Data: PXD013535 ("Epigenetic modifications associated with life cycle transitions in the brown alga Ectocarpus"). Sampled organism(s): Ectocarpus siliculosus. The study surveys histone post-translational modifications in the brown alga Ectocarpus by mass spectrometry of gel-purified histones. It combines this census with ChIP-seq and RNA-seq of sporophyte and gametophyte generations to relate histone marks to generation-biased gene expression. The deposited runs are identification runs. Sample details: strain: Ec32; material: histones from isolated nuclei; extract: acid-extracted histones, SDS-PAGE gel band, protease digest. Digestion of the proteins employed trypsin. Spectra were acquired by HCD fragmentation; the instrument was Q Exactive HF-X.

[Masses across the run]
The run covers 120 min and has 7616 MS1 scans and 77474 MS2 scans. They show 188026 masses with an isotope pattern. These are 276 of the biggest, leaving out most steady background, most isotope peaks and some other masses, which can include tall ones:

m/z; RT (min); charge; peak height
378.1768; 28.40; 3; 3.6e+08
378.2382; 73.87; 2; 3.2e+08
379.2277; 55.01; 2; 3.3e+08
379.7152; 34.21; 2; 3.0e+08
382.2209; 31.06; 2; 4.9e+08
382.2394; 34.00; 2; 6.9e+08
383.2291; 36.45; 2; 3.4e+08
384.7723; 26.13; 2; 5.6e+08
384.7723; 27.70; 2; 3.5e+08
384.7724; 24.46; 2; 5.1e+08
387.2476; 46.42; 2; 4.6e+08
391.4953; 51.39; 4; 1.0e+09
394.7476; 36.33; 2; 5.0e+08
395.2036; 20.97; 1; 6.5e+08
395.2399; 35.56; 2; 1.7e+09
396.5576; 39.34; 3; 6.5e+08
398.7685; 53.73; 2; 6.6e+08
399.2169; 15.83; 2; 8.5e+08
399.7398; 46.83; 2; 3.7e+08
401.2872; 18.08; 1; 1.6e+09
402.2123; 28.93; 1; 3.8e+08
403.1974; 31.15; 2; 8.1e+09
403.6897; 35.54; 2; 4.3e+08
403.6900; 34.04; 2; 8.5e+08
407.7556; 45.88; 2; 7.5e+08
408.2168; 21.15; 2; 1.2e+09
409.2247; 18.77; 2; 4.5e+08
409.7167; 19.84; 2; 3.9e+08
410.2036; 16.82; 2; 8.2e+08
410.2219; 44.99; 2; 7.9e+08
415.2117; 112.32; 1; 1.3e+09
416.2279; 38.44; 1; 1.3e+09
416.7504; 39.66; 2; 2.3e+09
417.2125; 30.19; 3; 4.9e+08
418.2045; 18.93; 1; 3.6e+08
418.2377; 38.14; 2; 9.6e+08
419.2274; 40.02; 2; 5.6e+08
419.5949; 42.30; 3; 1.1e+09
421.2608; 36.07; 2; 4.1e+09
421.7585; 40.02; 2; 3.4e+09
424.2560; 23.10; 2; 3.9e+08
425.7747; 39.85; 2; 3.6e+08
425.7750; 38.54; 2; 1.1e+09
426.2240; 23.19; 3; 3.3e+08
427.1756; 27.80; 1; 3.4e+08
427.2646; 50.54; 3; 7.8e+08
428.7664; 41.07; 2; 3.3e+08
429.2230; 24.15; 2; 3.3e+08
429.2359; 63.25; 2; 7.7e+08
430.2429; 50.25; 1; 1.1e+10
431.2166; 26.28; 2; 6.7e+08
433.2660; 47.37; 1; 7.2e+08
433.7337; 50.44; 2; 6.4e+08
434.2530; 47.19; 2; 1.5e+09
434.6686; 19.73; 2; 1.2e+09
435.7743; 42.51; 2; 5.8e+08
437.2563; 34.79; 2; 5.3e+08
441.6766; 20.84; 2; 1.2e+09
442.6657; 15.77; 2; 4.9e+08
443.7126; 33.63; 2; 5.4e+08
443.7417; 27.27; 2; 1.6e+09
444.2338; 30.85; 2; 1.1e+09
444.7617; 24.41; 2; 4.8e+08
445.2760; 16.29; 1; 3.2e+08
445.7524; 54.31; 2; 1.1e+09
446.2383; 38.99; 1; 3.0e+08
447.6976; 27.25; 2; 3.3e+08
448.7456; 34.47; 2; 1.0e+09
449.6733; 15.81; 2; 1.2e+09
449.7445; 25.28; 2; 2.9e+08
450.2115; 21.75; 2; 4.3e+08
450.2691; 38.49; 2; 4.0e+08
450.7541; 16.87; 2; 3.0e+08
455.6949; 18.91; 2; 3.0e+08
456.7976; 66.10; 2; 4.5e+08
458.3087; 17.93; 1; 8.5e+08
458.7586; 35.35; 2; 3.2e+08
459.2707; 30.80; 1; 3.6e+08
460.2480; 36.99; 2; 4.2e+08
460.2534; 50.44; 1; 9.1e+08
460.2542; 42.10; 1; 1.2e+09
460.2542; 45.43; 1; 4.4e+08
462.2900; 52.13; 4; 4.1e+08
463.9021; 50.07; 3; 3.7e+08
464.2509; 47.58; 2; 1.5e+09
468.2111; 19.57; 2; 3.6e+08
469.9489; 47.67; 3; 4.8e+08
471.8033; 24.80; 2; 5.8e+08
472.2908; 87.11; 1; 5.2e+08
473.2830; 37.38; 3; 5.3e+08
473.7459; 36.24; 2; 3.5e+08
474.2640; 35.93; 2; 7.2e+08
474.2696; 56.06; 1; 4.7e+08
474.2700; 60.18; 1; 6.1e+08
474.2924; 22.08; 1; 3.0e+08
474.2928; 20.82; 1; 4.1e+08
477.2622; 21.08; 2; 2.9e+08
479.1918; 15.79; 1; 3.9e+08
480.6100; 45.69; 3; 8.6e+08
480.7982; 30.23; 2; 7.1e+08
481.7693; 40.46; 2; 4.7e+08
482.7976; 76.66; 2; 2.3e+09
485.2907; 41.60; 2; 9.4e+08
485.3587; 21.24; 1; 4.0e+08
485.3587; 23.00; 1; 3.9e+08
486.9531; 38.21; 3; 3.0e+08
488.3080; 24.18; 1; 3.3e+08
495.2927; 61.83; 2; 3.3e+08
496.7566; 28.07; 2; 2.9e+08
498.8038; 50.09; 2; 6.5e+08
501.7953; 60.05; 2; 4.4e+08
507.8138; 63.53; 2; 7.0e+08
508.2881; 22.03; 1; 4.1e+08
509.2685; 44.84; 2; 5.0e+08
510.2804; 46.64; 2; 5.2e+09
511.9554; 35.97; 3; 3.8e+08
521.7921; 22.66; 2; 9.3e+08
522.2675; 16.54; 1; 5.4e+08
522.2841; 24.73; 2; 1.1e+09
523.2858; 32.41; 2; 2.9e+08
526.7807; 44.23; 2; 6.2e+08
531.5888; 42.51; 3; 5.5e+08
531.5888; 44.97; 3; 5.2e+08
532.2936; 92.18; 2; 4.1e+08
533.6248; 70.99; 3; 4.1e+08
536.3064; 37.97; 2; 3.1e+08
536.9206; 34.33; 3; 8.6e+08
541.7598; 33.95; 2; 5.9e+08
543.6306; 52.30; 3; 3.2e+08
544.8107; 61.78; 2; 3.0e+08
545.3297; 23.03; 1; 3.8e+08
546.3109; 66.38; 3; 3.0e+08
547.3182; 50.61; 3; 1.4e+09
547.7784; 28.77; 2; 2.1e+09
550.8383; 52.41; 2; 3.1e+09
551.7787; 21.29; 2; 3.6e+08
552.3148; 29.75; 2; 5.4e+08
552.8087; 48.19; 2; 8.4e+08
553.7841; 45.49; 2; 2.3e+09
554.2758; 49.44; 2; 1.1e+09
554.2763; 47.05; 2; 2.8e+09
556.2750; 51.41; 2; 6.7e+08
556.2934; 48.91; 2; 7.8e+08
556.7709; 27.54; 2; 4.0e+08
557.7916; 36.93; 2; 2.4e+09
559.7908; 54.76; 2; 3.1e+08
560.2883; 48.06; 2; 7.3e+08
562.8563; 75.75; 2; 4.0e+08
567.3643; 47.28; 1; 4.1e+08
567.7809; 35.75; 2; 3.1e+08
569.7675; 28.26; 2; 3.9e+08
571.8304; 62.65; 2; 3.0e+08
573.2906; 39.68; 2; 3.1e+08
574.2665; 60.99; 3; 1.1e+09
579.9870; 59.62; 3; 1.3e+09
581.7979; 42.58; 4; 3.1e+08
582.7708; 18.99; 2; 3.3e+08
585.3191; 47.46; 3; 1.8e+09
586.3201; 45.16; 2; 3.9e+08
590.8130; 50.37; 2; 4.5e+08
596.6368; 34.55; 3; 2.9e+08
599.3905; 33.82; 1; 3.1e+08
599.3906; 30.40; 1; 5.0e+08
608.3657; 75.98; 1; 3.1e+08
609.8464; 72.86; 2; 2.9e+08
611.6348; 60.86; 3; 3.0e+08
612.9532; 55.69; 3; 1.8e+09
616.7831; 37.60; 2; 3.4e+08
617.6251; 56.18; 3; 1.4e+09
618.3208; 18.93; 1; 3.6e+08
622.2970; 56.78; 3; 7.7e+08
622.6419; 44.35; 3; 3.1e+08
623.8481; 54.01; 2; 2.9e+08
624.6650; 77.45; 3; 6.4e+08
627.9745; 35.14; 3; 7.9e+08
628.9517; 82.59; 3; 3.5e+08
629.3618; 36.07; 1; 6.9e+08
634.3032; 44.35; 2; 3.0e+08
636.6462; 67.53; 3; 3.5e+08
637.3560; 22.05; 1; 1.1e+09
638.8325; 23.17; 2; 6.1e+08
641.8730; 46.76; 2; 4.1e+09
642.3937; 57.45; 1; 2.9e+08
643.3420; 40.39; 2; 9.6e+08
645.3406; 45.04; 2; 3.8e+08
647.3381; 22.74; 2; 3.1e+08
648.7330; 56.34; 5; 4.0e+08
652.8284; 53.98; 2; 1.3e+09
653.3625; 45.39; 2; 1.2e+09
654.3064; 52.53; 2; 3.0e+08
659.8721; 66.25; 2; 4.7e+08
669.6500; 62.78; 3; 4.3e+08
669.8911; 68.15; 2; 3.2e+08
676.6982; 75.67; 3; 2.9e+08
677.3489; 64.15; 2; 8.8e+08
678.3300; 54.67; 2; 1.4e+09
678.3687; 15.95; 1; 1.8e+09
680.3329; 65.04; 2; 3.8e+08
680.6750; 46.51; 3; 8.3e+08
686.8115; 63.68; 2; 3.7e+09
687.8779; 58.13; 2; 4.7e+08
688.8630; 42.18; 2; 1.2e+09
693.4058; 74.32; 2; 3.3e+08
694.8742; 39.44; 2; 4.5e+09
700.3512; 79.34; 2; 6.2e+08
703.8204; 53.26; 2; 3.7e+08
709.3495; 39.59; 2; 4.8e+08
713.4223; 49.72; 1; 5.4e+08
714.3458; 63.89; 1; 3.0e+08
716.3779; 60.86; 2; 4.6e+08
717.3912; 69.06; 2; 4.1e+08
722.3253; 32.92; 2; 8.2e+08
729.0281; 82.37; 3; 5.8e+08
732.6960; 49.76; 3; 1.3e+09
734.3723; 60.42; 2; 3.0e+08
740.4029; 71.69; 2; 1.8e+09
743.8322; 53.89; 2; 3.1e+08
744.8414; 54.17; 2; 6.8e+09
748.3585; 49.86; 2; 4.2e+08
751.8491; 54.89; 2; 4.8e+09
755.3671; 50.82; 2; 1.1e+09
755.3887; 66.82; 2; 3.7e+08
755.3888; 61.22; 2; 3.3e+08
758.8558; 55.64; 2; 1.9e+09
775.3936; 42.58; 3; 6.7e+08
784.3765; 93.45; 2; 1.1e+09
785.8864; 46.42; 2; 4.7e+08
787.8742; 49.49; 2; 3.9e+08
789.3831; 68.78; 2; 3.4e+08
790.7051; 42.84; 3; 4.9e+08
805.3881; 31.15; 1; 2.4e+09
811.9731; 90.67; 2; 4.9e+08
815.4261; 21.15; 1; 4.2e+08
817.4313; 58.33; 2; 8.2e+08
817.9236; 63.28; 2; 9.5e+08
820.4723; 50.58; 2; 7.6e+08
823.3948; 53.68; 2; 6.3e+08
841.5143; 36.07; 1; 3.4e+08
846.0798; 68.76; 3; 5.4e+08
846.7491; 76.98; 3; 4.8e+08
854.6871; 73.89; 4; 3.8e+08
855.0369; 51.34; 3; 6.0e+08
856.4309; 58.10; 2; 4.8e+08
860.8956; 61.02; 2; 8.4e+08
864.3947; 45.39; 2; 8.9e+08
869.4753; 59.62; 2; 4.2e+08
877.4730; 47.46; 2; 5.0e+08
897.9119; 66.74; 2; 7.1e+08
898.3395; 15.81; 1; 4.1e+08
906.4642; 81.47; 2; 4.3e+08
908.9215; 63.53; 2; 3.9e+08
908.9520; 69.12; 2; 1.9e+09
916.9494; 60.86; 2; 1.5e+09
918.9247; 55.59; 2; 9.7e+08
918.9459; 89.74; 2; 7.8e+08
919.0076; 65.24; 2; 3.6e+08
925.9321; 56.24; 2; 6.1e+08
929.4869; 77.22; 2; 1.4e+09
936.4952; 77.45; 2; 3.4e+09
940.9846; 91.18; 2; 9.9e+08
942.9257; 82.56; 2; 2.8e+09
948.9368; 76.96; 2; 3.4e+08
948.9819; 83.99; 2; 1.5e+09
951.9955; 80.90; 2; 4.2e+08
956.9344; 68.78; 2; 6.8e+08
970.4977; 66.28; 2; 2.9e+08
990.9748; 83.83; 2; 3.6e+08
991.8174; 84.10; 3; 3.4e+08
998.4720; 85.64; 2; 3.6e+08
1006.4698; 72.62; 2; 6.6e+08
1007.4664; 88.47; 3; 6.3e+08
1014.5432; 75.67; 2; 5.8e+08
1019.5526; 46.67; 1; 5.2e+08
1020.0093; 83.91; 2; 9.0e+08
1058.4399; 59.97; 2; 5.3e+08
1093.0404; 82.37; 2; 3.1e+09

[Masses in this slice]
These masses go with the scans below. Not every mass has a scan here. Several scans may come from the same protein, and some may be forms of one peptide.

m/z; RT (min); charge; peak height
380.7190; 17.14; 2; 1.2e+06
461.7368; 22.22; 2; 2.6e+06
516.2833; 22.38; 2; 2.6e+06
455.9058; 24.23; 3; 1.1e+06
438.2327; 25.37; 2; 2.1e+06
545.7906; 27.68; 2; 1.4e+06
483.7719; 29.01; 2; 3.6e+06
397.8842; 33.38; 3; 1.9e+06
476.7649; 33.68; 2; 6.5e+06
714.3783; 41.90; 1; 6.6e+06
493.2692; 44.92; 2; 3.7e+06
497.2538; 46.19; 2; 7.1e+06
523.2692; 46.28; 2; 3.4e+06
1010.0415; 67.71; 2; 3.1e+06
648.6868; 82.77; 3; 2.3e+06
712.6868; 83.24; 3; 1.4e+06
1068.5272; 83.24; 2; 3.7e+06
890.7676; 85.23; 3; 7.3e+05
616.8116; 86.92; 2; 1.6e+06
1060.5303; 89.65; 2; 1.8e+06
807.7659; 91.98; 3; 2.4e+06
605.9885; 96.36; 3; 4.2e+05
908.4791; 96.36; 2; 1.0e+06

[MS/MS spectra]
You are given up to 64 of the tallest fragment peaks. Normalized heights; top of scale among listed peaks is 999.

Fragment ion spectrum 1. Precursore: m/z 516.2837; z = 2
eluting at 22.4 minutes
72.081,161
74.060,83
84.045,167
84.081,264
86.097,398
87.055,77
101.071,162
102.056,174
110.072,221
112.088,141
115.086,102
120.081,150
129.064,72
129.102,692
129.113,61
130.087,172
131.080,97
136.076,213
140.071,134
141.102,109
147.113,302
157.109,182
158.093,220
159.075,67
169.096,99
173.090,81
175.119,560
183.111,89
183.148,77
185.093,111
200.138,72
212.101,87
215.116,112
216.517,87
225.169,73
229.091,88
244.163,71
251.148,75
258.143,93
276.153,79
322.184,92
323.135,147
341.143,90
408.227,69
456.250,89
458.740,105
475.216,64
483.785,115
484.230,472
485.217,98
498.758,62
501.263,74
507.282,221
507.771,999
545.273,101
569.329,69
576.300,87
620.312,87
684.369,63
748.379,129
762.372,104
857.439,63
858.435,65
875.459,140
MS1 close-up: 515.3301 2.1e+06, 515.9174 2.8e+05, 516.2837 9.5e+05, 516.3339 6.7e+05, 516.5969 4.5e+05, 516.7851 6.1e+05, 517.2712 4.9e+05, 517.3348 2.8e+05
Sequence: RIGEISGSGR - 0.99
Protein: Large ribosomal subunit protein uL4m (Esi_0113_0023, D8LD33)
Identified fragments: [(175.119, "y1"), (576.300, "y6"), (762.372, "y8"), (875.459, "y9"), (456.250, "b4"), (569.329, "b5"), (857.439, "b9"), (158.093, "y1-NH3"), (215.116, "y2-NH3"), (858.435, "y9-NH3"), (129.113, "a1"), (507.282, "precursor-H2O(2+)"), (507.771, "precursor-NH3(2+)"), (258.143, "int ISG"), (84.045, "E-H2O immonium"), (86.097, "L/I immonium"), (102.056, "E immonium")]

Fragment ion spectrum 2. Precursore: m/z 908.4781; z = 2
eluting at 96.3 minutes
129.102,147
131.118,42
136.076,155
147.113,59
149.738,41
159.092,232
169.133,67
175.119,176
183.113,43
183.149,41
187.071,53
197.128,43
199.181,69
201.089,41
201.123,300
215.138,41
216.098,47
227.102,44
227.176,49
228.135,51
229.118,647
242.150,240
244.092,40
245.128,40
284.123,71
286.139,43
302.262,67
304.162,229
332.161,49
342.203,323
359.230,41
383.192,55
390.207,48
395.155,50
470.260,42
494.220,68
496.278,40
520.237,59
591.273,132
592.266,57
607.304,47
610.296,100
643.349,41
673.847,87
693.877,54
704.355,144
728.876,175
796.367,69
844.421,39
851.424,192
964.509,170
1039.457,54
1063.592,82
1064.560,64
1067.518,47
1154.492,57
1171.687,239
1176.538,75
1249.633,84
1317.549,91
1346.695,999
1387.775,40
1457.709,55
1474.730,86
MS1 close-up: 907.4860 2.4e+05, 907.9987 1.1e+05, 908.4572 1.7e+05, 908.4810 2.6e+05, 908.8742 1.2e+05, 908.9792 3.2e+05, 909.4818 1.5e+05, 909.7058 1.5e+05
Sequence: DLIQPGEVLFIATDER - 0.99
Protein: O-fucosyltransferase family protein (Esi_0078_0067, D8LT53)
Identified fragments: [(175.119, "y1"), (304.162, "y2"), (520.237, "y4"), (591.273, "y5"), (704.355, "y6"), (851.424, "y7"), (964.509, "y8"), (1249.633, "y11"), (1346.695, "y12"), (673.847, "y12(2+)"), (229.118, "b2"), (342.203, "b3"), (470.260, "b4"), (728.876, "y13-H2O(2+)"), (607.304, "b6-NH3"), (201.123, "a2"), (187.071, "int GE"), (199.181, "int LI-CO"), (227.176, "int LI"), (242.150, "int IQ"), (284.123, "int PGE"), (286.139, "int GEV"), (383.192, "int PGEV"), (496.278, "int PGEVL"), (643.349, "int PGEVLF")]

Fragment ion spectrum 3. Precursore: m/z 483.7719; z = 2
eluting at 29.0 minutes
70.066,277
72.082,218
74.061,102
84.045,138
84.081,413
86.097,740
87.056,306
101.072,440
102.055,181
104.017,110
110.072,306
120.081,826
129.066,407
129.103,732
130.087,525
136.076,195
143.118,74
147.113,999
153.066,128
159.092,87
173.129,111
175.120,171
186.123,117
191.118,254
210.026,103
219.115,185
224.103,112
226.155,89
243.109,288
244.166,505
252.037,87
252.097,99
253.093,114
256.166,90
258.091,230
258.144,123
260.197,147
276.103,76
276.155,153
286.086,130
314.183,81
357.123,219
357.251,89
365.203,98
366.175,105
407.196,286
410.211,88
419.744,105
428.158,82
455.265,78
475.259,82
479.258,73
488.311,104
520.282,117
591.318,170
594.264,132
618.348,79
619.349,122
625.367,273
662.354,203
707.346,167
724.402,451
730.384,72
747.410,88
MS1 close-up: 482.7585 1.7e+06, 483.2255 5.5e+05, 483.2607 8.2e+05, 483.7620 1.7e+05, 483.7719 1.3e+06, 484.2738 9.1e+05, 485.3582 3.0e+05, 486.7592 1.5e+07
Sequence: GANVHDIIK - 0.99
Protein: Large ribosomal subunit protein uL4m (Esi_0113_0023, D8LD33)
Identified fragments: [(147.113, "y1"), (260.197, "y2"), (488.311, "y4"), (625.367, "y5"), (419.744, "y7(2+)"), (455.265, "y8(2+)"), (129.066, "b2"), (243.109, "b3"), (594.264, "b6"), (707.346, "b7"), (129.103, "y1-H2O"), (130.087, "y1-NH3"), (101.072, "a2"), (475.259, "precursor-NH3(2+)"), (366.175, "int HDI"), (72.082, "V immonium"), (84.081, "K-NH3 immonium"), (86.097, "L/I immonium"), (87.056, "N immonium"), (110.072, "H immonium")]

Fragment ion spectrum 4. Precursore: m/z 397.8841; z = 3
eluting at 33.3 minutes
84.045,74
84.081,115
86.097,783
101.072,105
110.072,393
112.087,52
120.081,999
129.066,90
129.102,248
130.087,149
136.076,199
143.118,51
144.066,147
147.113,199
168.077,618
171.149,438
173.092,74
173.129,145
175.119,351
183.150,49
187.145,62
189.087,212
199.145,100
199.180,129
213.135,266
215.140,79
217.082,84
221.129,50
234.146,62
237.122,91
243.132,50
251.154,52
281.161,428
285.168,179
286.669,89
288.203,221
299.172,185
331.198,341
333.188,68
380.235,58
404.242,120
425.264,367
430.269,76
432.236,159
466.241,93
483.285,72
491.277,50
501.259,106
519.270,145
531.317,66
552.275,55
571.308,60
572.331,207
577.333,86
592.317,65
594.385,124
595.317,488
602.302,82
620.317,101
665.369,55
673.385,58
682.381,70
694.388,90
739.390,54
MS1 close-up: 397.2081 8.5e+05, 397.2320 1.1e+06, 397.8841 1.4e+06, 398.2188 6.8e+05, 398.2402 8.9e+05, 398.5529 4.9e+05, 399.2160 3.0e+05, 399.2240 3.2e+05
Sequence: RAGFSTFHIR - 0.99
Protein: O-fucosyltransferase family protein (Esi_0078_0067, D8LT53)
Identified fragments: [(175.119, "y1"), (288.203, "y2"), (425.264, "y3"), (213.135, "y3(2+)"), (572.331, "y4"), (286.669, "y4(2+)"), (673.385, "y5"), (285.168, "b3"), (432.236, "b4"), (519.270, "b5"), (620.317, "b6"), (501.259, "b5-H2O"), (602.302, "b6-H2O"), (404.242, "a4"), (491.277, "a5"), (592.317, "a6"), (101.072, "int AG-CO"), (129.066, "int AG"), (189.087, "int ST"), (86.097, "L/I immonium"), (110.072, "H immonium"), (112.087, "R-NH3 immonium"), (120.081, "F immonium")]

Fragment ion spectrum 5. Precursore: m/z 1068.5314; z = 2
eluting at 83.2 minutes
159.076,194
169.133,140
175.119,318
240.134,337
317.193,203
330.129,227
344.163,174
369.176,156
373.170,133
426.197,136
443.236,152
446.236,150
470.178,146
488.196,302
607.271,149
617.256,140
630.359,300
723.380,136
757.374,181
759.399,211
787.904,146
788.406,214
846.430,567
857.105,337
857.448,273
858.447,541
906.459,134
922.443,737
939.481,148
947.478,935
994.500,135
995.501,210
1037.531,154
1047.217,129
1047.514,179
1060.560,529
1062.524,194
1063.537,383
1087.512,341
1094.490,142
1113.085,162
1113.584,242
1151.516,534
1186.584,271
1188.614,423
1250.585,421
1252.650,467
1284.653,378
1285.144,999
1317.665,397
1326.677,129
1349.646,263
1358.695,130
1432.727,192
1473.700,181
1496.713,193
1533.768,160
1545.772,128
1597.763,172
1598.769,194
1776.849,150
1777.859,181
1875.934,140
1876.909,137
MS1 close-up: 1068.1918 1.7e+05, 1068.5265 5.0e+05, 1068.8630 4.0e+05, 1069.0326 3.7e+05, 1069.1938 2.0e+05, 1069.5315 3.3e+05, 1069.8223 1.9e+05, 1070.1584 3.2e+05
Sequence: GIDGPVTFVVGGDPQVEFM(ox)R - 0.90
Protein: Large ribosomal subunit protein uL4m (Esi_0113_0023, D8LD33)
Identified fragments: [(175.119, "y1"), (922.443, "y7"), (1094.490, "y9"), (1151.516, "y10"), (1250.585, "y11"), (1349.646, "y12"), (1496.713, "y13"), (1597.763, "y14"), (858.447, "y7-CH4SO"), (1087.512, "y10-CH4SO"), (1186.584, "y11-CH4SO"), (1432.727, "y13-CH4SO"), (1533.768, "y14-CH4SO"), (1776.849, "y16-NH3"), (1598.769, "y14+i"), (1777.859, "y16-NH3+i")]
Further peaks fit a co-eluting peptide: ASVDDFPM(ox)VVHLVSDEKEQLTSEALEAAR, charge 3, m/z 1068.19; its peaks: b2 159.076, y3 317.193, b4 373.170, y4 446.236, b5 488.196, y6 630.359, y7 759.399, y8 846.430, y9 947.478, y10 1060.560, y11 1188.614, y12 1317.665, y17 1875.934

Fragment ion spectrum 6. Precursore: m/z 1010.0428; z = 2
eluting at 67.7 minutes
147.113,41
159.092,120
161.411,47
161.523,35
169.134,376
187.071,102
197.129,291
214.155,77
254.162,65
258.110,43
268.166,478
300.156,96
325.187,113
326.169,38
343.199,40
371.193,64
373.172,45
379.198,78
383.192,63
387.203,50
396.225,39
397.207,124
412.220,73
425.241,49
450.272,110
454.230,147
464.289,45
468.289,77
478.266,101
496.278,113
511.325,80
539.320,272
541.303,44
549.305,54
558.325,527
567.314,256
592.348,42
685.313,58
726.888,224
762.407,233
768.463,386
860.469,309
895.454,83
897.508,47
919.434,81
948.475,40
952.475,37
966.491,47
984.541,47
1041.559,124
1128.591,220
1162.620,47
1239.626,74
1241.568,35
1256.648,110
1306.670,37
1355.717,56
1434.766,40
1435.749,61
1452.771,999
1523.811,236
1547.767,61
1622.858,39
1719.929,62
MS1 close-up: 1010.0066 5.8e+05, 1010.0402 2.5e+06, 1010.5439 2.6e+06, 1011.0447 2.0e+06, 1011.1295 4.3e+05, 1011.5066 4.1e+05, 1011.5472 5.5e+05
Sequence: EGLPVAPVQSGSEPLPSNLK - 0.99
Protein: Large ribosomal subunit protein uL4m (Esi_0113_0023, D8LD33)
Identified fragments: [(147.113, "y1"), (558.325, "y5"), (768.463, "y7"), (897.508, "y8"), (984.541, "y9"), (1041.559, "y10"), (1128.591, "y11"), (1256.648, "y12"), (1355.717, "y13"), (1452.771, "y14"), (726.888, "y14(2+)"), (1523.811, "y15"), (762.407, "y15(2+)"), (1719.929, "y17"), (860.469, "y17(2+)"), (187.071, "b2"), (300.156, "b3"), (397.207, "b4"), (496.278, "b5"), (567.314, "b6"), (541.303, "y5-NH3"), (1239.626, "y12-NH3"), (1434.766, "y14-H2O"), (1435.749, "y14-NH3"), (379.198, "b4-H2O"), (478.266, "b5-H2O"), (549.305, "b6-H2O"), (539.320, "a6"), (169.134, "int PV-CO"), (197.129, "int PV"), (268.166, "int GLP"), (325.187, "int PVQ"), (396.225, "int APVQ"), (412.220, "int PVQS"), (464.289, "int PVAPV"), (592.348, "int PVAPVQ")]

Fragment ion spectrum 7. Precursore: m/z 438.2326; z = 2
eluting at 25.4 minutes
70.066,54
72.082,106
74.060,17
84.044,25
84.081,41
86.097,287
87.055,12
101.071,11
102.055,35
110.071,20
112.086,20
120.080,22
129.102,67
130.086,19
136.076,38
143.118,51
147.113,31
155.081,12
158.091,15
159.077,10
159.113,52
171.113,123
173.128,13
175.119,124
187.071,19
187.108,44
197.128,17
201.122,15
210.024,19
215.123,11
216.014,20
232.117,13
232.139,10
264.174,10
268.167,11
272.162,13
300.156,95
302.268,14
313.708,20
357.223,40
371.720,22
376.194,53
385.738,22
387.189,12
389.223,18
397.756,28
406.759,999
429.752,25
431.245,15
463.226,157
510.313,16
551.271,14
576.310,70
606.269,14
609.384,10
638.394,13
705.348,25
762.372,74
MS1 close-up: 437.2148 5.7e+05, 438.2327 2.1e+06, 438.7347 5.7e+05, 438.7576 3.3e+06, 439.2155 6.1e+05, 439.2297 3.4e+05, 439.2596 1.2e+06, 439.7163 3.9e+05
Relative to scan 1, this peptide measures about 156.10 Da lighter. The peaks in common include scan 1's y1, y6 and y8. Shifted by that mass: scan 1's b4 to 300.156 (b3 here).
Sequence: IGEISGSGR - 0.99
Protein: Large ribosomal subunit protein uL4m (Esi_0113_0023, D8LD33)
Identified fragments: [(175.119, "y1"), (232.139, "y2"), (376.194, "y4"), (463.226, "y5"), (232.117, "y5(2+)"), (576.310, "y6"), (705.348, "y7"), (762.372, "y8"), (171.113, "b2"), (300.156, "b3"), (158.091, "y1-NH3"), (143.118, "a2"), (272.162, "a3"), (387.189, "int GEIS"), (84.044, "E-H2O immonium"), (86.097, "L/I immonium"), (102.055, "E immonium"), (112.086, "R-NH3 immonium")]

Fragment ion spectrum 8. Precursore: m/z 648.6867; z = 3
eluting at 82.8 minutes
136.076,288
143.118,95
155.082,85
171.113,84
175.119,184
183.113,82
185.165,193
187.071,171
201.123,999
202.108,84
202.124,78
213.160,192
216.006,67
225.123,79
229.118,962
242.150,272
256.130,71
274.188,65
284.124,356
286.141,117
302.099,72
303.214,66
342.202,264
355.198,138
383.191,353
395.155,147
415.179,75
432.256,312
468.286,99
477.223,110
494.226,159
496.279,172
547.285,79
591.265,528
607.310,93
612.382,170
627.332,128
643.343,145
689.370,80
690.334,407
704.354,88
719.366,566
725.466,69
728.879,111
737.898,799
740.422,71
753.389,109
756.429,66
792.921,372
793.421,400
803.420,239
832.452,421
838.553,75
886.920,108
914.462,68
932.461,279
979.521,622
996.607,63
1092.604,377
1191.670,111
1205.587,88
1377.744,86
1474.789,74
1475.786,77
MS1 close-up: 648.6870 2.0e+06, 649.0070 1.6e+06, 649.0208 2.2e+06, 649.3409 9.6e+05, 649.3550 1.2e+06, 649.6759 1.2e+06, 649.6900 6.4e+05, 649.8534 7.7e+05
Relative to scan 2, this peptide measures about 128.10 Da heavier. Recurring here: scan 2's b2 and b3. Shifted by that mass: scan 2's y1 to 303.214 (y2 here), y2 to 432.256 (y3 here), y5 to 719.366 (y6 here), y6 to 832.452 (y7 here), y7 to 979.521 (y8 here).
Sequence: DLIQPGEVLFIATDERK - 0.99
Protein: O-fucosyltransferase family protein (Esi_0078_0067, D8LT53)
Identified fragments: [(303.214, "y2"), (432.256, "y3"), (547.285, "y4"), (719.366, "y6"), (832.452, "y7"), (979.521, "y8"), (1092.604, "y9"), (1191.670, "y10"), (1377.744, "y12"), (689.370, "y12(2+)"), (1474.789, "y13"), (737.898, "y13(2+)"), (229.118, "b2"), (342.202, "b3"), (792.921, "y14-H2O(2+)"), (793.421, "y14-NH3(2+)"), (607.310, "b6-NH3"), (201.123, "a2"), (155.082, "int PG"), (185.165, "int VL-CO"), (187.071, "int GE"), (213.160, "int VL"), (242.150, "int IQ"), (284.124, "int PGE"), (286.141, "int GEV"), (383.191, "int PGEV"), (496.279, "int PGEVL"), (643.343, "int PGEVLF"), (1475.786, "y13+i")]

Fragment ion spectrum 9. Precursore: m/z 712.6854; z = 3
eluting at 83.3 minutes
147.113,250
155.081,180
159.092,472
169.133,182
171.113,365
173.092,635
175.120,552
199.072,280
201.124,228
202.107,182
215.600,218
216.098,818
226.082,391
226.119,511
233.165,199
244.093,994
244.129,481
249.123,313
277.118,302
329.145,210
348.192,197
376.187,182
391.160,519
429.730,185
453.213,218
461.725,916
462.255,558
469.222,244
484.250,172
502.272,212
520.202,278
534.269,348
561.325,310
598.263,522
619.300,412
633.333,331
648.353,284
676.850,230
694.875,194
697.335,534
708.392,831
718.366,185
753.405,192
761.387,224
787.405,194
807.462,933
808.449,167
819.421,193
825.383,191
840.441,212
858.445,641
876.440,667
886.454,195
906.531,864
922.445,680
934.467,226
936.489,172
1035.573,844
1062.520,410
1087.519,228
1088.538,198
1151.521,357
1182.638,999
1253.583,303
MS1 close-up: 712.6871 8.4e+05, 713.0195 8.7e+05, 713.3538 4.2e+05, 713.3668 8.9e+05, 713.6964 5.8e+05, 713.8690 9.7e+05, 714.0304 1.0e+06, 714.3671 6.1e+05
The same neutral mass as scan 5, in a different charge state and at about the same time. Recurring here: that scan's y1, y7 and y10.
Sequence: GIDGPVTFVVGGDPQVEFM(ox)R - 0.99
Protein: Large ribosomal subunit protein uL4m (Esi_0113_0023, D8LD33)
Identified fragments: [(175.120, "y1"), (469.222, "y3"), (598.263, "y4"), (697.335, "y5"), (825.383, "y6"), (922.445, "y7"), (461.725, "y7(2+)"), (1151.521, "y10"), (171.113, "b2"), (787.405, "b8"), (886.454, "b9"), (534.269, "y4-CH4SO"), (633.333, "y5-CH4SO"), (858.445, "y7-CH4SO"), (429.730, "y7-CH4SO(2+)"), (453.213, "y7-NH3(2+)"), (1087.519, "y10-CH4SO"), (329.145, "int VGGD"), (348.192, "int VTF"), (376.187, "int VEF")]
Further peaks fit a co-eluting peptide: NEFEVVFVSLDK, charge 2, m/z 713.37; its peaks: y1 147.113, b2 244.093, b3 391.160, y4 462.255, b4 520.202, y5 561.325, y6 708.392, y7 807.462, y8 906.531, y9 1035.573, y10 1182.638

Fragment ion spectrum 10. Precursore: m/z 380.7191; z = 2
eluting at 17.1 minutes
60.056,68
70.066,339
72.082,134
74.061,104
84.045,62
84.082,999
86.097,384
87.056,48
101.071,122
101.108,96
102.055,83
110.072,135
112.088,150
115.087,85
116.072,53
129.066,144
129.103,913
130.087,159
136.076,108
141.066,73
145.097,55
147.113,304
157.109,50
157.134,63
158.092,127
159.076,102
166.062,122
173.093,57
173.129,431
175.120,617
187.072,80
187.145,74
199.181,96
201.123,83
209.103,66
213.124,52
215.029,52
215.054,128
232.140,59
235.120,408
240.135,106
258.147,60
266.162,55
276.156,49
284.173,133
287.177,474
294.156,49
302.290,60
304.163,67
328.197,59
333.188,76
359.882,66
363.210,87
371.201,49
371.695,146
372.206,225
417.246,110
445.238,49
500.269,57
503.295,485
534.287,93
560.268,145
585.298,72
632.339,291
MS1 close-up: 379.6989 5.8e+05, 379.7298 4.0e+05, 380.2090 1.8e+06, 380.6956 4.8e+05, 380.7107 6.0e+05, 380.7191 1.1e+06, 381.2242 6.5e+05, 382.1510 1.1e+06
Sequence: KEGLTGR - 0.75
Protein: O-fucosyltransferase family protein (Esi_0078_0067, D8LT53), if the peptide is right
Identified fragments: [(175.120, "y1"), (232.140, "y2"), (333.188, "y3"), (503.295, "y5"), (632.339, "y6"), (258.147, "b2"), (157.109, "y1-H2O"), (158.092, "y1-NH3"), (240.135, "b2-H2O"), (101.108, "a1"), (372.206, "precursor-NH3(2+)"), (74.061, "T immonium"), (84.045, "E-H2O immonium"), (84.082, "K-NH3 immonium"), (86.097, "L/I immonium"), (102.055, "E immonium"), (112.088, "R-NH3 immonium")]

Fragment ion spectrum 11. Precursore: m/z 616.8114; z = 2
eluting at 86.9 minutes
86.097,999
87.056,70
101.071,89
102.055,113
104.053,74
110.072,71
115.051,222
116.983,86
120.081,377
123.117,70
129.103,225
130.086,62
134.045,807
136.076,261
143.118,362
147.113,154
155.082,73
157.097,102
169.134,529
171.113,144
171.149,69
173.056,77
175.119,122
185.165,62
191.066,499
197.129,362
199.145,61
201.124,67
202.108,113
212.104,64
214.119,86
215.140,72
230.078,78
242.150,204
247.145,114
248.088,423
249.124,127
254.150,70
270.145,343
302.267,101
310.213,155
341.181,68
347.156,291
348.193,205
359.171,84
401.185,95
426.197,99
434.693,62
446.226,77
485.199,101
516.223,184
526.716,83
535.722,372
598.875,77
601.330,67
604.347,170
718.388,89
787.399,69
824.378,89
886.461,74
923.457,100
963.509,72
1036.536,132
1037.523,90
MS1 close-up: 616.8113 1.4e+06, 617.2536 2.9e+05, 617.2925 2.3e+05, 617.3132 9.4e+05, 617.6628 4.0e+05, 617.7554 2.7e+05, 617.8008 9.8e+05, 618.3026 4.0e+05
Relative to scan 9, this peptide measures about 903.43 Da lighter. Shared peaks include that scan's b2, b8 and b9. Shifted by that mass: that scan's y10 to 248.088 (y3 here).
Sequence: GIDGPVTFVVGGD - 0.99
Protein: Large ribosomal subunit protein uL4m (Esi_0113_0023, D8LD33)
Identified fragments: [(134.045, "y1"), (191.066, "y2"), (248.088, "y3"), (347.156, "y4"), (446.226, "y5"), (171.113, "b2"), (787.399, "b8"), (886.461, "b9"), (173.056, "y2-H2O"), (230.078, "y3-H2O"), (143.118, "a2"), (214.119, "int VGG"), (254.150, "int GPV"), (348.193, "int VTF"), (86.097, "L/I immonium"), (120.081, "F immonium")]

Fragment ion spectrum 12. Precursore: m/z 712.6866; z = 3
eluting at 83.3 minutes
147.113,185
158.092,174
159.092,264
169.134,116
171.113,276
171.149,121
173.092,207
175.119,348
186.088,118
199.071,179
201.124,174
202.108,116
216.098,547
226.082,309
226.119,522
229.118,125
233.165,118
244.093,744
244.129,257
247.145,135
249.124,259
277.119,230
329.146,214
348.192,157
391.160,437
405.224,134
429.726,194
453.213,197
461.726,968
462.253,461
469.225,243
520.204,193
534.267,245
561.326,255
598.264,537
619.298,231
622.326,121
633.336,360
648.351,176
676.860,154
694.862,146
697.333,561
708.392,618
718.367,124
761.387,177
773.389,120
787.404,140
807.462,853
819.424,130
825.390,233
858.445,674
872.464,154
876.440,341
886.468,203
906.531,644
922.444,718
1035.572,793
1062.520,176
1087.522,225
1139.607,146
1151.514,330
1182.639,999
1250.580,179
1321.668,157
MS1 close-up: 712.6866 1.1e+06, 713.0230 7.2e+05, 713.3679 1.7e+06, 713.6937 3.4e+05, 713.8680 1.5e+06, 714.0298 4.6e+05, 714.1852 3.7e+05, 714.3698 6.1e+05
Same precursor as scan 9 and at about the same time. The peaks in common include scan 9's y1, y3, y4, y5, y6, y7, y7(2+) and y10.
Sequence: GIDGPVTFVVGGDPQVEFM(ox)R - 0.99
Protein: Large ribosomal subunit protein uL4m (Esi_0113_0023, D8LD33)
Identified fragments: [(175.119, "y1"), (469.225, "y3"), (598.264, "y4"), (697.333, "y5"), (825.390, "y6"), (922.444, "y7"), (461.726, "y7(2+)"), (1151.514, "y10"), (1250.580, "y11"), (171.113, "b2"), (787.404, "b8"), (886.468, "b9"), (158.092, "y1-NH3"), (405.224, "y3-CH4SO"), (534.267, "y4-CH4SO"), (633.336, "y5-CH4SO"), (858.445, "y7-CH4SO"), (429.726, "y7-CH4SO(2+)"), (453.213, "y7-NH3(2+)"), (1087.522, "y10-CH4SO"), (622.326, "b7-H2O"), (329.146, "int VGGD"), (348.192, "int VTF")]
Further peaks fit a co-eluting peptide: NEFEVVFVSLDK, charge 2, m/z 713.37; its peaks: y1 147.113, b2 244.093, b3 391.160, y4 462.253, b4 520.204, y5 561.326, y6 708.392, y7 807.462, y8 906.531, y9 1035.572, y10 1182.639

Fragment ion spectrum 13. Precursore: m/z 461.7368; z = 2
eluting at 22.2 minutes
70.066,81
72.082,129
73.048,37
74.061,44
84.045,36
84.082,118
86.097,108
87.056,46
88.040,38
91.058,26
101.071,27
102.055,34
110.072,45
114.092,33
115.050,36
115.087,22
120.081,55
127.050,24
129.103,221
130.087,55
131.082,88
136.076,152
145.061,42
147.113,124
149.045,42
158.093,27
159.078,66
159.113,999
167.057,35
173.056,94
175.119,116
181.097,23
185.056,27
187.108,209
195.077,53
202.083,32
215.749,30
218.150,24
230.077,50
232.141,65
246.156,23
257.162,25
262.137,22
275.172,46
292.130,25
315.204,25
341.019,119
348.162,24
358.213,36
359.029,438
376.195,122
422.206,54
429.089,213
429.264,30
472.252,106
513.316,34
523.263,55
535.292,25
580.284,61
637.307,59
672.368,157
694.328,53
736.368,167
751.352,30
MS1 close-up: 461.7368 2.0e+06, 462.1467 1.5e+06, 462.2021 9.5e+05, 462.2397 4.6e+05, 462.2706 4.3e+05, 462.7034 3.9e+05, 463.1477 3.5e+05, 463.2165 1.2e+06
Sequence: SVSNIM(ox)GAK - 0.99
Protein: Large ribosomal subunit protein uL4m (Esi_0113_0023, D8LD33)
Identified fragments: [(147.113, "y1"), (218.150, "y2"), (275.172, "y3"), (422.206, "y4"), (535.292, "y5"), (736.368, "y7"), (187.108, "b2"), (129.103, "y1-H2O"), (130.087, "y1-NH3"), (257.162, "y3-H2O"), (672.368, "y7-CH4SO"), (159.113, "a2"), (72.082, "V immonium"), (84.082, "K-NH3 immonium"), (86.097, "L/I immonium"), (87.056, "N immonium")]
Further peaks fit a co-eluting peptide: DGGGGGFGGSR, charge 2, m/z 462.20; its peaks: b2 173.056, y1 175.119, b3 230.077, y4 376.195, y5 523.263, y6 580.284, y7 637.307, y8 694.328, y9 751.352

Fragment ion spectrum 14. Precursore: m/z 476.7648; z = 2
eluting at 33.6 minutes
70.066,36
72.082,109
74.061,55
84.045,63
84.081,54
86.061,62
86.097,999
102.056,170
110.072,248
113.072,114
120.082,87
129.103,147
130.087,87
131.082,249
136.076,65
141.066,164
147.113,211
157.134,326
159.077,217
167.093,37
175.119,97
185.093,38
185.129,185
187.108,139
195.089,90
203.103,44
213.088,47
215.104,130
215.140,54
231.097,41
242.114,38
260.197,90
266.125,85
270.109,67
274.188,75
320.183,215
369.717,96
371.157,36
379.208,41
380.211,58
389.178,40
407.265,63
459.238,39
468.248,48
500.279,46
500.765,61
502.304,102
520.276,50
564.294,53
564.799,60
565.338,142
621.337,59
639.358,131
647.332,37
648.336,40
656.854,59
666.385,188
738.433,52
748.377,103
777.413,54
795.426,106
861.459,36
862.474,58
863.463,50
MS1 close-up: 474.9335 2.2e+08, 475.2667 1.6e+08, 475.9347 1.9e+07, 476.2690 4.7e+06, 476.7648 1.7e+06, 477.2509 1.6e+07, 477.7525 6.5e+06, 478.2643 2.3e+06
Sequence: DVVHEVVR - 0.98
Protein: Large ribosomal subunit protein uL4m (Esi_0113_0023, D8LD33)
Identified fragments: [(175.119, "y1"), (274.188, "y2"), (502.304, "y4"), (639.358, "y5"), (320.183, "y5(2+)"), (738.433, "y6"), (369.717, "y6(2+)"), (215.104, "b2"), (187.108, "a2"), (468.248, "precursor-NH3(2+)"), (72.082, "V immonium"), (84.045, "E-H2O immonium"), (102.056, "E immonium"), (110.072, "H immonium")]
Further peaks fit a co-eluting peptide: GTETGTFIK, charge 2, m/z 477.25; its peaks: y1 147.113, b2 159.077, y2 260.197, y3 407.265, y5 565.338, y6 666.385, y7 795.426

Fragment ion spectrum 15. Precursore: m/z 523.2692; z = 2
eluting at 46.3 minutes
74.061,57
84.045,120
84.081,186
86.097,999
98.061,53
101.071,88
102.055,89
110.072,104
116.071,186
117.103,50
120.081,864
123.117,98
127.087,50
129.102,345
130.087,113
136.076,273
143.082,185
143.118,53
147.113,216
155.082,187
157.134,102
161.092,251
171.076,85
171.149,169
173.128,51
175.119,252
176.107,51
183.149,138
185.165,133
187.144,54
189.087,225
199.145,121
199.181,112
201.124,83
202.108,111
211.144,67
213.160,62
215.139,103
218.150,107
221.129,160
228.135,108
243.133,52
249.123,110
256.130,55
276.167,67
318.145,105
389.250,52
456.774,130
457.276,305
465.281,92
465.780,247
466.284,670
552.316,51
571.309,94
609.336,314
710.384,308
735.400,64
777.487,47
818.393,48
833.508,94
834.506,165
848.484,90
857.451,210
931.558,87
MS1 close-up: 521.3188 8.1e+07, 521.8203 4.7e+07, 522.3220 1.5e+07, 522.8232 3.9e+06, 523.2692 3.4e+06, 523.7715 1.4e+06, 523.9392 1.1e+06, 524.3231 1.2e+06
Sequence: STFTGYITR - 0.99
Protein: O-fucosyltransferase family protein (Esi_0078_0067, D8LT53)
Identified fragments: [(175.119, "y1"), (276.167, "y2"), (389.250, "y3"), (552.316, "y4"), (609.336, "y5"), (710.384, "y6"), (857.451, "y7"), (189.087, "b2"), (171.076, "b2-H2O"), (318.145, "b3-H2O"), (161.092, "a2"), (74.061, "T immonium"), (86.097, "L/I immonium"), (120.081, "F immonium"), (136.076, "Y immonium")]

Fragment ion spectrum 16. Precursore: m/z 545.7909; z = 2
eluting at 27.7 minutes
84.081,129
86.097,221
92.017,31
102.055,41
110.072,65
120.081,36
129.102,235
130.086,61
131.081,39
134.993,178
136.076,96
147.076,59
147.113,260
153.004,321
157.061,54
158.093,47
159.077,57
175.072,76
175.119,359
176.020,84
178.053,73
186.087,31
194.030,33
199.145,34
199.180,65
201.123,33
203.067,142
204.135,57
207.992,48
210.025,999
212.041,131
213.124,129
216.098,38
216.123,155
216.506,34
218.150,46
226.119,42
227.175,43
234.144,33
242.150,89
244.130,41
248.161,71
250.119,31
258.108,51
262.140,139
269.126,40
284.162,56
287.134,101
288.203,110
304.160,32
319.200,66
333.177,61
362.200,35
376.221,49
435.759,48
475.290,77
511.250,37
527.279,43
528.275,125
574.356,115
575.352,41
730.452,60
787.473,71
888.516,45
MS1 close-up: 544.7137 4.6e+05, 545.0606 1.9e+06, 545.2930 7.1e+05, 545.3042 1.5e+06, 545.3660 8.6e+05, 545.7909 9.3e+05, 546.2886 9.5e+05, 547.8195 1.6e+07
Sequence: SDTGGVVVQTK - 0.99
Protein: Plastid lipid-associated protein/fibrillin conserved domain-containing protein (Esi_0002_0199, D7FQ74)
Identified fragments: [(147.113, "y1"), (248.161, "y2"), (376.221, "y3"), (475.290, "y4"), (574.356, "y5"), (730.452, "y7"), (787.473, "y8"), (888.516, "y9"), (203.067, "b2"), (129.102, "y1-H2O"), (130.086, "y1-NH3"), (435.759, "y9-H2O(2+)"), (175.072, "a2"), (84.081, "K-NH3 immonium")]

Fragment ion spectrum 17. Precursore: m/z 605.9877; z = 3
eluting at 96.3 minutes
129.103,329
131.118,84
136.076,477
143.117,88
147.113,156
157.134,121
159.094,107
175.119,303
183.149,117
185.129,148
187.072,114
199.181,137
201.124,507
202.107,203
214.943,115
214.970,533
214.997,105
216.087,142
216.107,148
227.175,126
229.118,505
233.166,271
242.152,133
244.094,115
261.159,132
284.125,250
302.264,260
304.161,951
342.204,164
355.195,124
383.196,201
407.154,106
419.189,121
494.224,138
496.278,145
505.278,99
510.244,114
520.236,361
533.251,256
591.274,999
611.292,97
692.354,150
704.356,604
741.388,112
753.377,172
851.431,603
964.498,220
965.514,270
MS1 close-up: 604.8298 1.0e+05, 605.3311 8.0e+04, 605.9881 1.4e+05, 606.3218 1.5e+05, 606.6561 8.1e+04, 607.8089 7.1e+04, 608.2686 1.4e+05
Same neutral mass as scan 2, in a different charge state and at about the same time. Shared peaks include scan 2's b3, y1, y2, y4, y5, y6, y7 and y8.
Sequence: DLIQPGEVLFIATDER - 0.99
Protein: O-fucosyltransferase family protein (Esi_0078_0067, D8LT53)
Identified fragments: [(175.119, "y1"), (304.161, "y2"), (419.189, "y3"), (520.236, "y4"), (591.274, "y5"), (704.356, "y6"), (851.431, "y7"), (964.498, "y8"), (229.118, "b2"), (342.204, "b3"), (753.377, "b7"), (201.124, "a2"), (157.134, "int IA-CO"), (185.129, "int IA"), (187.072, "int GE"), (199.181, "int LI-CO"), (227.175, "int LI"), (233.166, "int LF-CO"), (242.152, "int IQ"), (261.159, "int LF"), (284.125, "int PGE"), (496.278, "int PGEVL")]

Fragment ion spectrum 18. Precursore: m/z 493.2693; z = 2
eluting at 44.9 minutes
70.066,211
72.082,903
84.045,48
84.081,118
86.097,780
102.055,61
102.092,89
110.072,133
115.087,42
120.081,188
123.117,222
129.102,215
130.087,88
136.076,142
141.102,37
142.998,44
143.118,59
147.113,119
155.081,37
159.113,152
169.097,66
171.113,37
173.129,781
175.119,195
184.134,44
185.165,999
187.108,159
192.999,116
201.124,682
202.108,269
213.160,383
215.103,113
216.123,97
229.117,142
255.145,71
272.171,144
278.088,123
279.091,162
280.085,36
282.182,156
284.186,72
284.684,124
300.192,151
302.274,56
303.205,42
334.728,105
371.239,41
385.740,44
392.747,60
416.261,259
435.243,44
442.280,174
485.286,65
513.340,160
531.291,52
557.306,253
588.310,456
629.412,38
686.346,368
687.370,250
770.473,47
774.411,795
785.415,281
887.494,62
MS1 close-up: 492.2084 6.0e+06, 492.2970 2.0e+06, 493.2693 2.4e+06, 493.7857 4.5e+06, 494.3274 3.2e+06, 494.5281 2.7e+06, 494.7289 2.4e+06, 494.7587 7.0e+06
Sequence: SLVEDAVPR - 0.99
Protein: O-fucosyltransferase family protein (Esi_0078_0067, D8LT53)
Identified fragments: [(175.119, "y1"), (272.171, "y2"), (371.239, "y3"), (442.280, "y4"), (557.306, "y5"), (686.346, "y6"), (785.415, "y7"), (201.124, "b2"), (300.192, "b3"), (255.145, "y2-NH3"), (282.182, "b3-H2O"), (173.129, "a2"), (143.118, "int AV-CO"), (171.113, "int AV"), (229.117, "int VE"), (70.066, "P immonium"), (72.082, "V immonium"), (84.045, "E-H2O immonium"), (86.097, "L/I immonium"), (102.055, "E immonium")]
Further peaks fit a co-eluting peptide: VLSVGDGIAR, charge 2, m/z 493.79; its peaks: b2 213.160, y4 416.261, y5 531.291, y6 588.310, y8 774.411, y9 887.494

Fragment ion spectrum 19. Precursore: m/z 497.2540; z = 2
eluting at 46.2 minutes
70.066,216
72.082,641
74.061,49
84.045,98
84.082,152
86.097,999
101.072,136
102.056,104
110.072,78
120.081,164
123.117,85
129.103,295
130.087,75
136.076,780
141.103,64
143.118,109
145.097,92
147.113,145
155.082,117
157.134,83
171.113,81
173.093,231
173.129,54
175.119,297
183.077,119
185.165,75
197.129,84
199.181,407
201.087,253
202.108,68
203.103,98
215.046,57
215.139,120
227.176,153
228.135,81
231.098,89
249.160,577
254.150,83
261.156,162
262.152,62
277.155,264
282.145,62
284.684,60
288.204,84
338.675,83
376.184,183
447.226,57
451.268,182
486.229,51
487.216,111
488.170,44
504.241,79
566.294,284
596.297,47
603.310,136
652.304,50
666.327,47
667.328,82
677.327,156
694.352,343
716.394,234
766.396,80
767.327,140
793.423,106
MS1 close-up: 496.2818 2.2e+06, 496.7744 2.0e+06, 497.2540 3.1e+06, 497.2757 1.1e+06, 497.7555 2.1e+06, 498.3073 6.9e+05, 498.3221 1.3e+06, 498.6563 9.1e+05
Sequence: EAVQDYLR - 0.99
Protein: O-fucosyltransferase family protein (Esi_0078_0067, D8LT53)
Identified fragments: [(175.119, "y1"), (288.204, "y2"), (451.268, "y3"), (566.294, "y4"), (694.352, "y5"), (793.423, "y6"), (201.087, "b2"), (677.327, "y5-NH3"), (338.675, "y5-H2O(2+)"), (183.077, "b2-H2O"), (282.145, "b3-H2O"), (102.056, "a1"), (173.093, "a2"), (143.118, "int AV-CO"), (171.113, "int AV"), (228.135, "int VQ"), (249.160, "int YL-CO"), (277.155, "int YL"), (72.082, "V immonium"), (84.045, "E-H2O immonium"), (86.097, "L/I immonium"), (101.072, "Q immonium"), (136.076, "Y immonium")]

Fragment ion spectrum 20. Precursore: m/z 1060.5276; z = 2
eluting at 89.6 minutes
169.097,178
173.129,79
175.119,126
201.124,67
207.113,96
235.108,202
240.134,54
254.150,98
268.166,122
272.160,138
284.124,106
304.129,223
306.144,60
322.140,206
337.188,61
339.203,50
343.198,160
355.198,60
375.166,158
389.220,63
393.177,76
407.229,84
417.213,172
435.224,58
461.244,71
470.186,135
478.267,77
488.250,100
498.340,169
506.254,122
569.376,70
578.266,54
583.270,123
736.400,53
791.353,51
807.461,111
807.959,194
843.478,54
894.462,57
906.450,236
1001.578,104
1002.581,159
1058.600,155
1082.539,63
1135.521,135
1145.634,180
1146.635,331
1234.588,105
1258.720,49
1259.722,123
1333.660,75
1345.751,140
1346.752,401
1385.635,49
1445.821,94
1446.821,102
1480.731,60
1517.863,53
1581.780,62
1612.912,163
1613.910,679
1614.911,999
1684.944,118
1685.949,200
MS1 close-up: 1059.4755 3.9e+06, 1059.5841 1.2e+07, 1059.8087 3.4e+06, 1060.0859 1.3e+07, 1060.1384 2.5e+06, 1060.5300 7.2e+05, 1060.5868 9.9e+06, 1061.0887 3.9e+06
Relative to scan 9, the neutral mass is about 15.99 Da lighter. Recurring here: that scan's y1. Moved by the same mass: that scan's y7 to 906.450, y10 to 1135.521.
Sequence: GIDGPVTFVVGGDPQVEFMR - 0.90
Protein: Large ribosomal subunit protein uL4m (Esi_0113_0023, D8LD33)
Identified fragments: [(175.119, "y1"), (906.450, "y7"), (1135.521, "y10"), (1234.588, "y11"), (1333.660, "y12"), (1480.731, "y13"), (1581.780, "y14")]
Further peaks fit a co-eluting peptide: YASIAPAVSLSGPTSFAPLIR, charge 2, m/z 1059.59; its peaks: b2 235.108, b3 322.140, b4 435.224, y4 498.340, y5 569.376, y9 1001.578, y10 1058.600, y11 1145.634, y12 1258.720, y13 1345.751, y16 1612.912

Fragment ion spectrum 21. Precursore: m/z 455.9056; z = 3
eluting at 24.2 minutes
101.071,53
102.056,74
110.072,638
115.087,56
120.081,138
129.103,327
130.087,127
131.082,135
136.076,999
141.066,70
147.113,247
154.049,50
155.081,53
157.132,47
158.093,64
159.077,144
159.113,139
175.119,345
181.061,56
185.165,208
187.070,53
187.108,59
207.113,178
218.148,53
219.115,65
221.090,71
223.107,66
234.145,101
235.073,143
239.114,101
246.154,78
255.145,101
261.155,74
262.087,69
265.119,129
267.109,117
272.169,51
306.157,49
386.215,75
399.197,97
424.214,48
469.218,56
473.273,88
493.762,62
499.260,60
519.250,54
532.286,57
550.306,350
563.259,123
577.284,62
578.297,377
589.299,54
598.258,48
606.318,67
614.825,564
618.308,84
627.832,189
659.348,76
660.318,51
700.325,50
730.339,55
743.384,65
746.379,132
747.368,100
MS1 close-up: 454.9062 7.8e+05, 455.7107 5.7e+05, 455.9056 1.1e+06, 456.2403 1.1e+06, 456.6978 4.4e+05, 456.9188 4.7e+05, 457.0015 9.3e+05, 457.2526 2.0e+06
Sequence: HEISRPNPYPR - 0.99
Protein: O-fucosyltransferase family protein (Esi_0078_0067, D8LT53)
Identified fragments: [(175.119, "y1"), (272.169, "y2"), (532.286, "y4"), (743.384, "y6"), (493.762, "y8(2+)"), (550.306, "y9(2+)"), (614.825, "y10(2+)"), (267.109, "b2"), (158.093, "y1-NH3"), (255.145, "y2-NH3"), (239.114, "a2"), (102.056, "E immonium"), (110.072, "H immonium"), (136.076, "Y immonium")]

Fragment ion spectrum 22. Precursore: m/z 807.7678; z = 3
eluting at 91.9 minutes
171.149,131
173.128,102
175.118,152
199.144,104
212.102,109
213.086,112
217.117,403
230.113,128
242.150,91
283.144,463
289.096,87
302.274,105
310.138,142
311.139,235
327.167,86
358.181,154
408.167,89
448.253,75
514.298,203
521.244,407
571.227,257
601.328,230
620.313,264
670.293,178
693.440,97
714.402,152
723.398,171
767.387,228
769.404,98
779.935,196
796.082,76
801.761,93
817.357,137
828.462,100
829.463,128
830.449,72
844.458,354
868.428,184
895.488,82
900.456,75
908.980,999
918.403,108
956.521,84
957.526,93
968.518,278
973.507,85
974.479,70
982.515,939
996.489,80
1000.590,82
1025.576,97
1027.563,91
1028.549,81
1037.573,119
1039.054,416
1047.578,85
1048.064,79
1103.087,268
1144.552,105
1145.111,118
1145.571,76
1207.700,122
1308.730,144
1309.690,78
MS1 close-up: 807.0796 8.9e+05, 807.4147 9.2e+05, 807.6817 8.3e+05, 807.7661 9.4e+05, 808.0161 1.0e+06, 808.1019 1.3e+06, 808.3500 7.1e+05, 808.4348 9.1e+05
Sequence: RPNLVLTQDAVTHLEEFLQTP - 0.98
Protein: Large ribosomal subunit protein uL4m (Esi_0113_0023, D8LD33)
Identified fragments: [(217.117, "y2"), (693.440, "b6"), (1037.573, "b9"), (1308.730, "b12"), (723.398, "b13(2+)"), (779.935, "b14(2+)"), (844.458, "b15(2+)"), (908.980, "b16(2+)"), (982.515, "b17(2+)"), (1039.054, "b18(2+)"), (1103.087, "b19(2+)"), (327.167, "y3-H2O"), (714.402, "b13-H2O(2+)"), (900.456, "b16-NH3(2+)"), (973.507, "b17-H2O(2+)"), (1145.111, "b20-NH3(2+)"), (801.761, "precursor-H2O(3+)"), (212.102, "int PN"), (230.113, "int TQ"), (242.150, "int LQ")]

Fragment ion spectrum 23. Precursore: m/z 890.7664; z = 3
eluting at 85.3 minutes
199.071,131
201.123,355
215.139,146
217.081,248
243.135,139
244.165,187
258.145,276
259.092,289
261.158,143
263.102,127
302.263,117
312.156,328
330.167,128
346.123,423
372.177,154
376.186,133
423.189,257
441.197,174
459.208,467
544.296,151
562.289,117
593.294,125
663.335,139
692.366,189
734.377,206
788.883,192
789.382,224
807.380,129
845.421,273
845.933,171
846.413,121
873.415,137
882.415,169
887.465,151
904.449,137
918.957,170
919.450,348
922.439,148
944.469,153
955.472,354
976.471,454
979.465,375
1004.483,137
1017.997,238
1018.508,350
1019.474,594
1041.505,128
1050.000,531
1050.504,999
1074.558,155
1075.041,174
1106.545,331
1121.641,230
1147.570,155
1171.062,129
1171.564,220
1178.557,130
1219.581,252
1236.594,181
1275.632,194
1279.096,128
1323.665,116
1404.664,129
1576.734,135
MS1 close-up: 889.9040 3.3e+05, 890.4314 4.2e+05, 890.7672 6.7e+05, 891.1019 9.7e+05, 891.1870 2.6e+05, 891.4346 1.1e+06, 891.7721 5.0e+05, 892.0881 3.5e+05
Sequence: LSEELFDFLTAEGAKPDDVAVM(ox)EK - 0.99
Protein: Plastid lipid-associated protein/fibrillin conserved domain-containing protein (Esi_0002_0199, D7FQ74)
Identified fragments: [(423.189, "y3"), (593.294, "y5"), (692.366, "y6"), (807.380, "y7"), (1019.474, "y9"), (1147.570, "y10"), (1275.632, "y12"), (1404.664, "y13"), (1576.734, "y15"), (788.883, "y15(2+)"), (845.421, "y16(2+)"), (918.957, "y17(2+)"), (976.471, "y18(2+)"), (1050.000, "y19(2+)"), (1106.545, "y20(2+)"), (1171.062, "y21(2+)"), (1279.096, "y23(2+)"), (201.123, "b2"), (330.167, "b3"), (459.208, "b4"), (258.145, "y2-H2O"), (789.382, "y7-H2O"), (955.472, "y9-CH4SO"), (944.469, "y18-CH4SO(2+)"), (1017.997, "y19-CH4SO(2+)"), (1041.505, "y19-NH3(2+)"), (312.156, "b3-H2O"), (441.197, "b4-H2O"), (199.071, "int SE-H2O"), (215.139, "int LT"), (217.081, "int SE"), (243.135, "int EL"), (259.092, "int EE"), (261.158, "int LF"), (263.102, "int FD"), (346.123, "int SEE"), (372.177, "int EEL"), (376.186, "int LFD"), (1018.508, "y19-CH4SO(2+)+i"), (1171.564, "y21(2+)+i")]
Further peaks fit a co-eluting peptide: LLYEGAPMAFIC(cam)EQAGGMATTGTQR, charge 3, m/z 891.76; its peaks: y7 734.377, y9 922.439, y10 979.465, y11 1050.504, y12 1178.557

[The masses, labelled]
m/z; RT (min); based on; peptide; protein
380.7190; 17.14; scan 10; KEGLTGR (uncertain); O-fucosyltransferase family protein (D8LT53), if the peptide is right
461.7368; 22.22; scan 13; SVSNIM(ox)GAK; Large ribosomal subunit protein uL4m (D8LD33)
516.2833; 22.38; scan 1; RIGEISGSGR; Large ribosomal subunit protein uL4m (D8LD33)
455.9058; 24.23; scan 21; HEISRPNPYPR; O-fucosyltransferase family protein (D8LT53)
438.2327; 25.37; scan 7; IGEISGSGR; Large ribosomal subunit protein uL4m (D8LD33)
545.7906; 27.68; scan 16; SDTGGVVVQTK; Plastid lipid-associated protein/fibrillin conserved domain-containing protein (D7FQ74)
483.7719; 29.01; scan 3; GANVHDIIK; Large ribosomal subunit protein uL4m (D8LD33)
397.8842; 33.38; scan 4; RAGFSTFHIR; O-fucosyltransferase family protein (D8LT53)
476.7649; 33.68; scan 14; DVVHEVVR; Large ribosomal subunit protein uL4m (D8LD33)
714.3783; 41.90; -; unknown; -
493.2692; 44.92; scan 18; SLVEDAVPR; O-fucosyltransferase family protein (D8LT53)
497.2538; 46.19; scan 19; EAVQDYLR; O-fucosyltransferase family protein (D8LT53)
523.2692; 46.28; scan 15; STFTGYITR; O-fucosyltransferase family protein (D8LT53)
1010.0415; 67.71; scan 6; EGLPVAPVQSGSEPLPSNLK; Large ribosomal subunit protein uL4m (D8LD33)
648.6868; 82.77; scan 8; DLIQPGEVLFIATDERK; O-fucosyltransferase family protein (D8LT53)
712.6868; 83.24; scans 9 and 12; GIDGPVTFVVGGDPQVEFM(ox)R; Large ribosomal subunit protein uL4m (D8LD33)
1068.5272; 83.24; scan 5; GIDGPVTFVVGGDPQVEFM(ox)R; Large ribosomal subunit protein uL4m (D8LD33)
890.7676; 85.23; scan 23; LSEELFDFLTAEGAKPDDVAVM(ox)EK; Plastid lipid-associated protein/fibrillin conserved domain-containing protein (D7FQ74)
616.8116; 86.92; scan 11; GIDGPVTFVVGGD; Large ribosomal subunit protein uL4m (D8LD33)
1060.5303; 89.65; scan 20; GIDGPVTFVVGGDPQVEFMR; Large ribosomal subunit protein uL4m (D8LD33)
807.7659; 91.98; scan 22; RPNLVLTQDAVTHLEEFLQTP; Large ribosomal subunit protein uL4m (D8LD33)
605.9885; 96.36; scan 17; DLIQPGEVLFIATDER; O-fucosyltransferase family protein (D8LT53)
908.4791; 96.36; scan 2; DLIQPGEVLFIATDER; O-fucosyltransferase family protein (D8LT53)

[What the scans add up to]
- Scans 1, 3, 5, 6, 7, 9, 11, 12, 13, 14, 20 and 22: 9 peptides of Large ribosomal subunit protein uL4m (Esi_0113_0023, D8LD33). These scans cover residues 20-39, 128-135, 150-159, 244-272 and 278-307 of its 307 residues.
- Scans 2, 4, 8, 15, 17, 18, 19 and 21: 7 peptides of O-fucosyltransferase family protein (Esi_0078_0067, D8LT53). These scans cover residues 49-59, 236-243, 414-423, 445-461, 512-520 and 547-555 of its 576 residues. Scan 10 may belong here too.
- Scans 16 and 23: 2 peptides of Plastid lipid-associated protein/fibrillin conserved domain-containing protein (Esi_0002_0199, D7FQ74). These scans cover residues 80-103 and 185-195 of its 202 residues.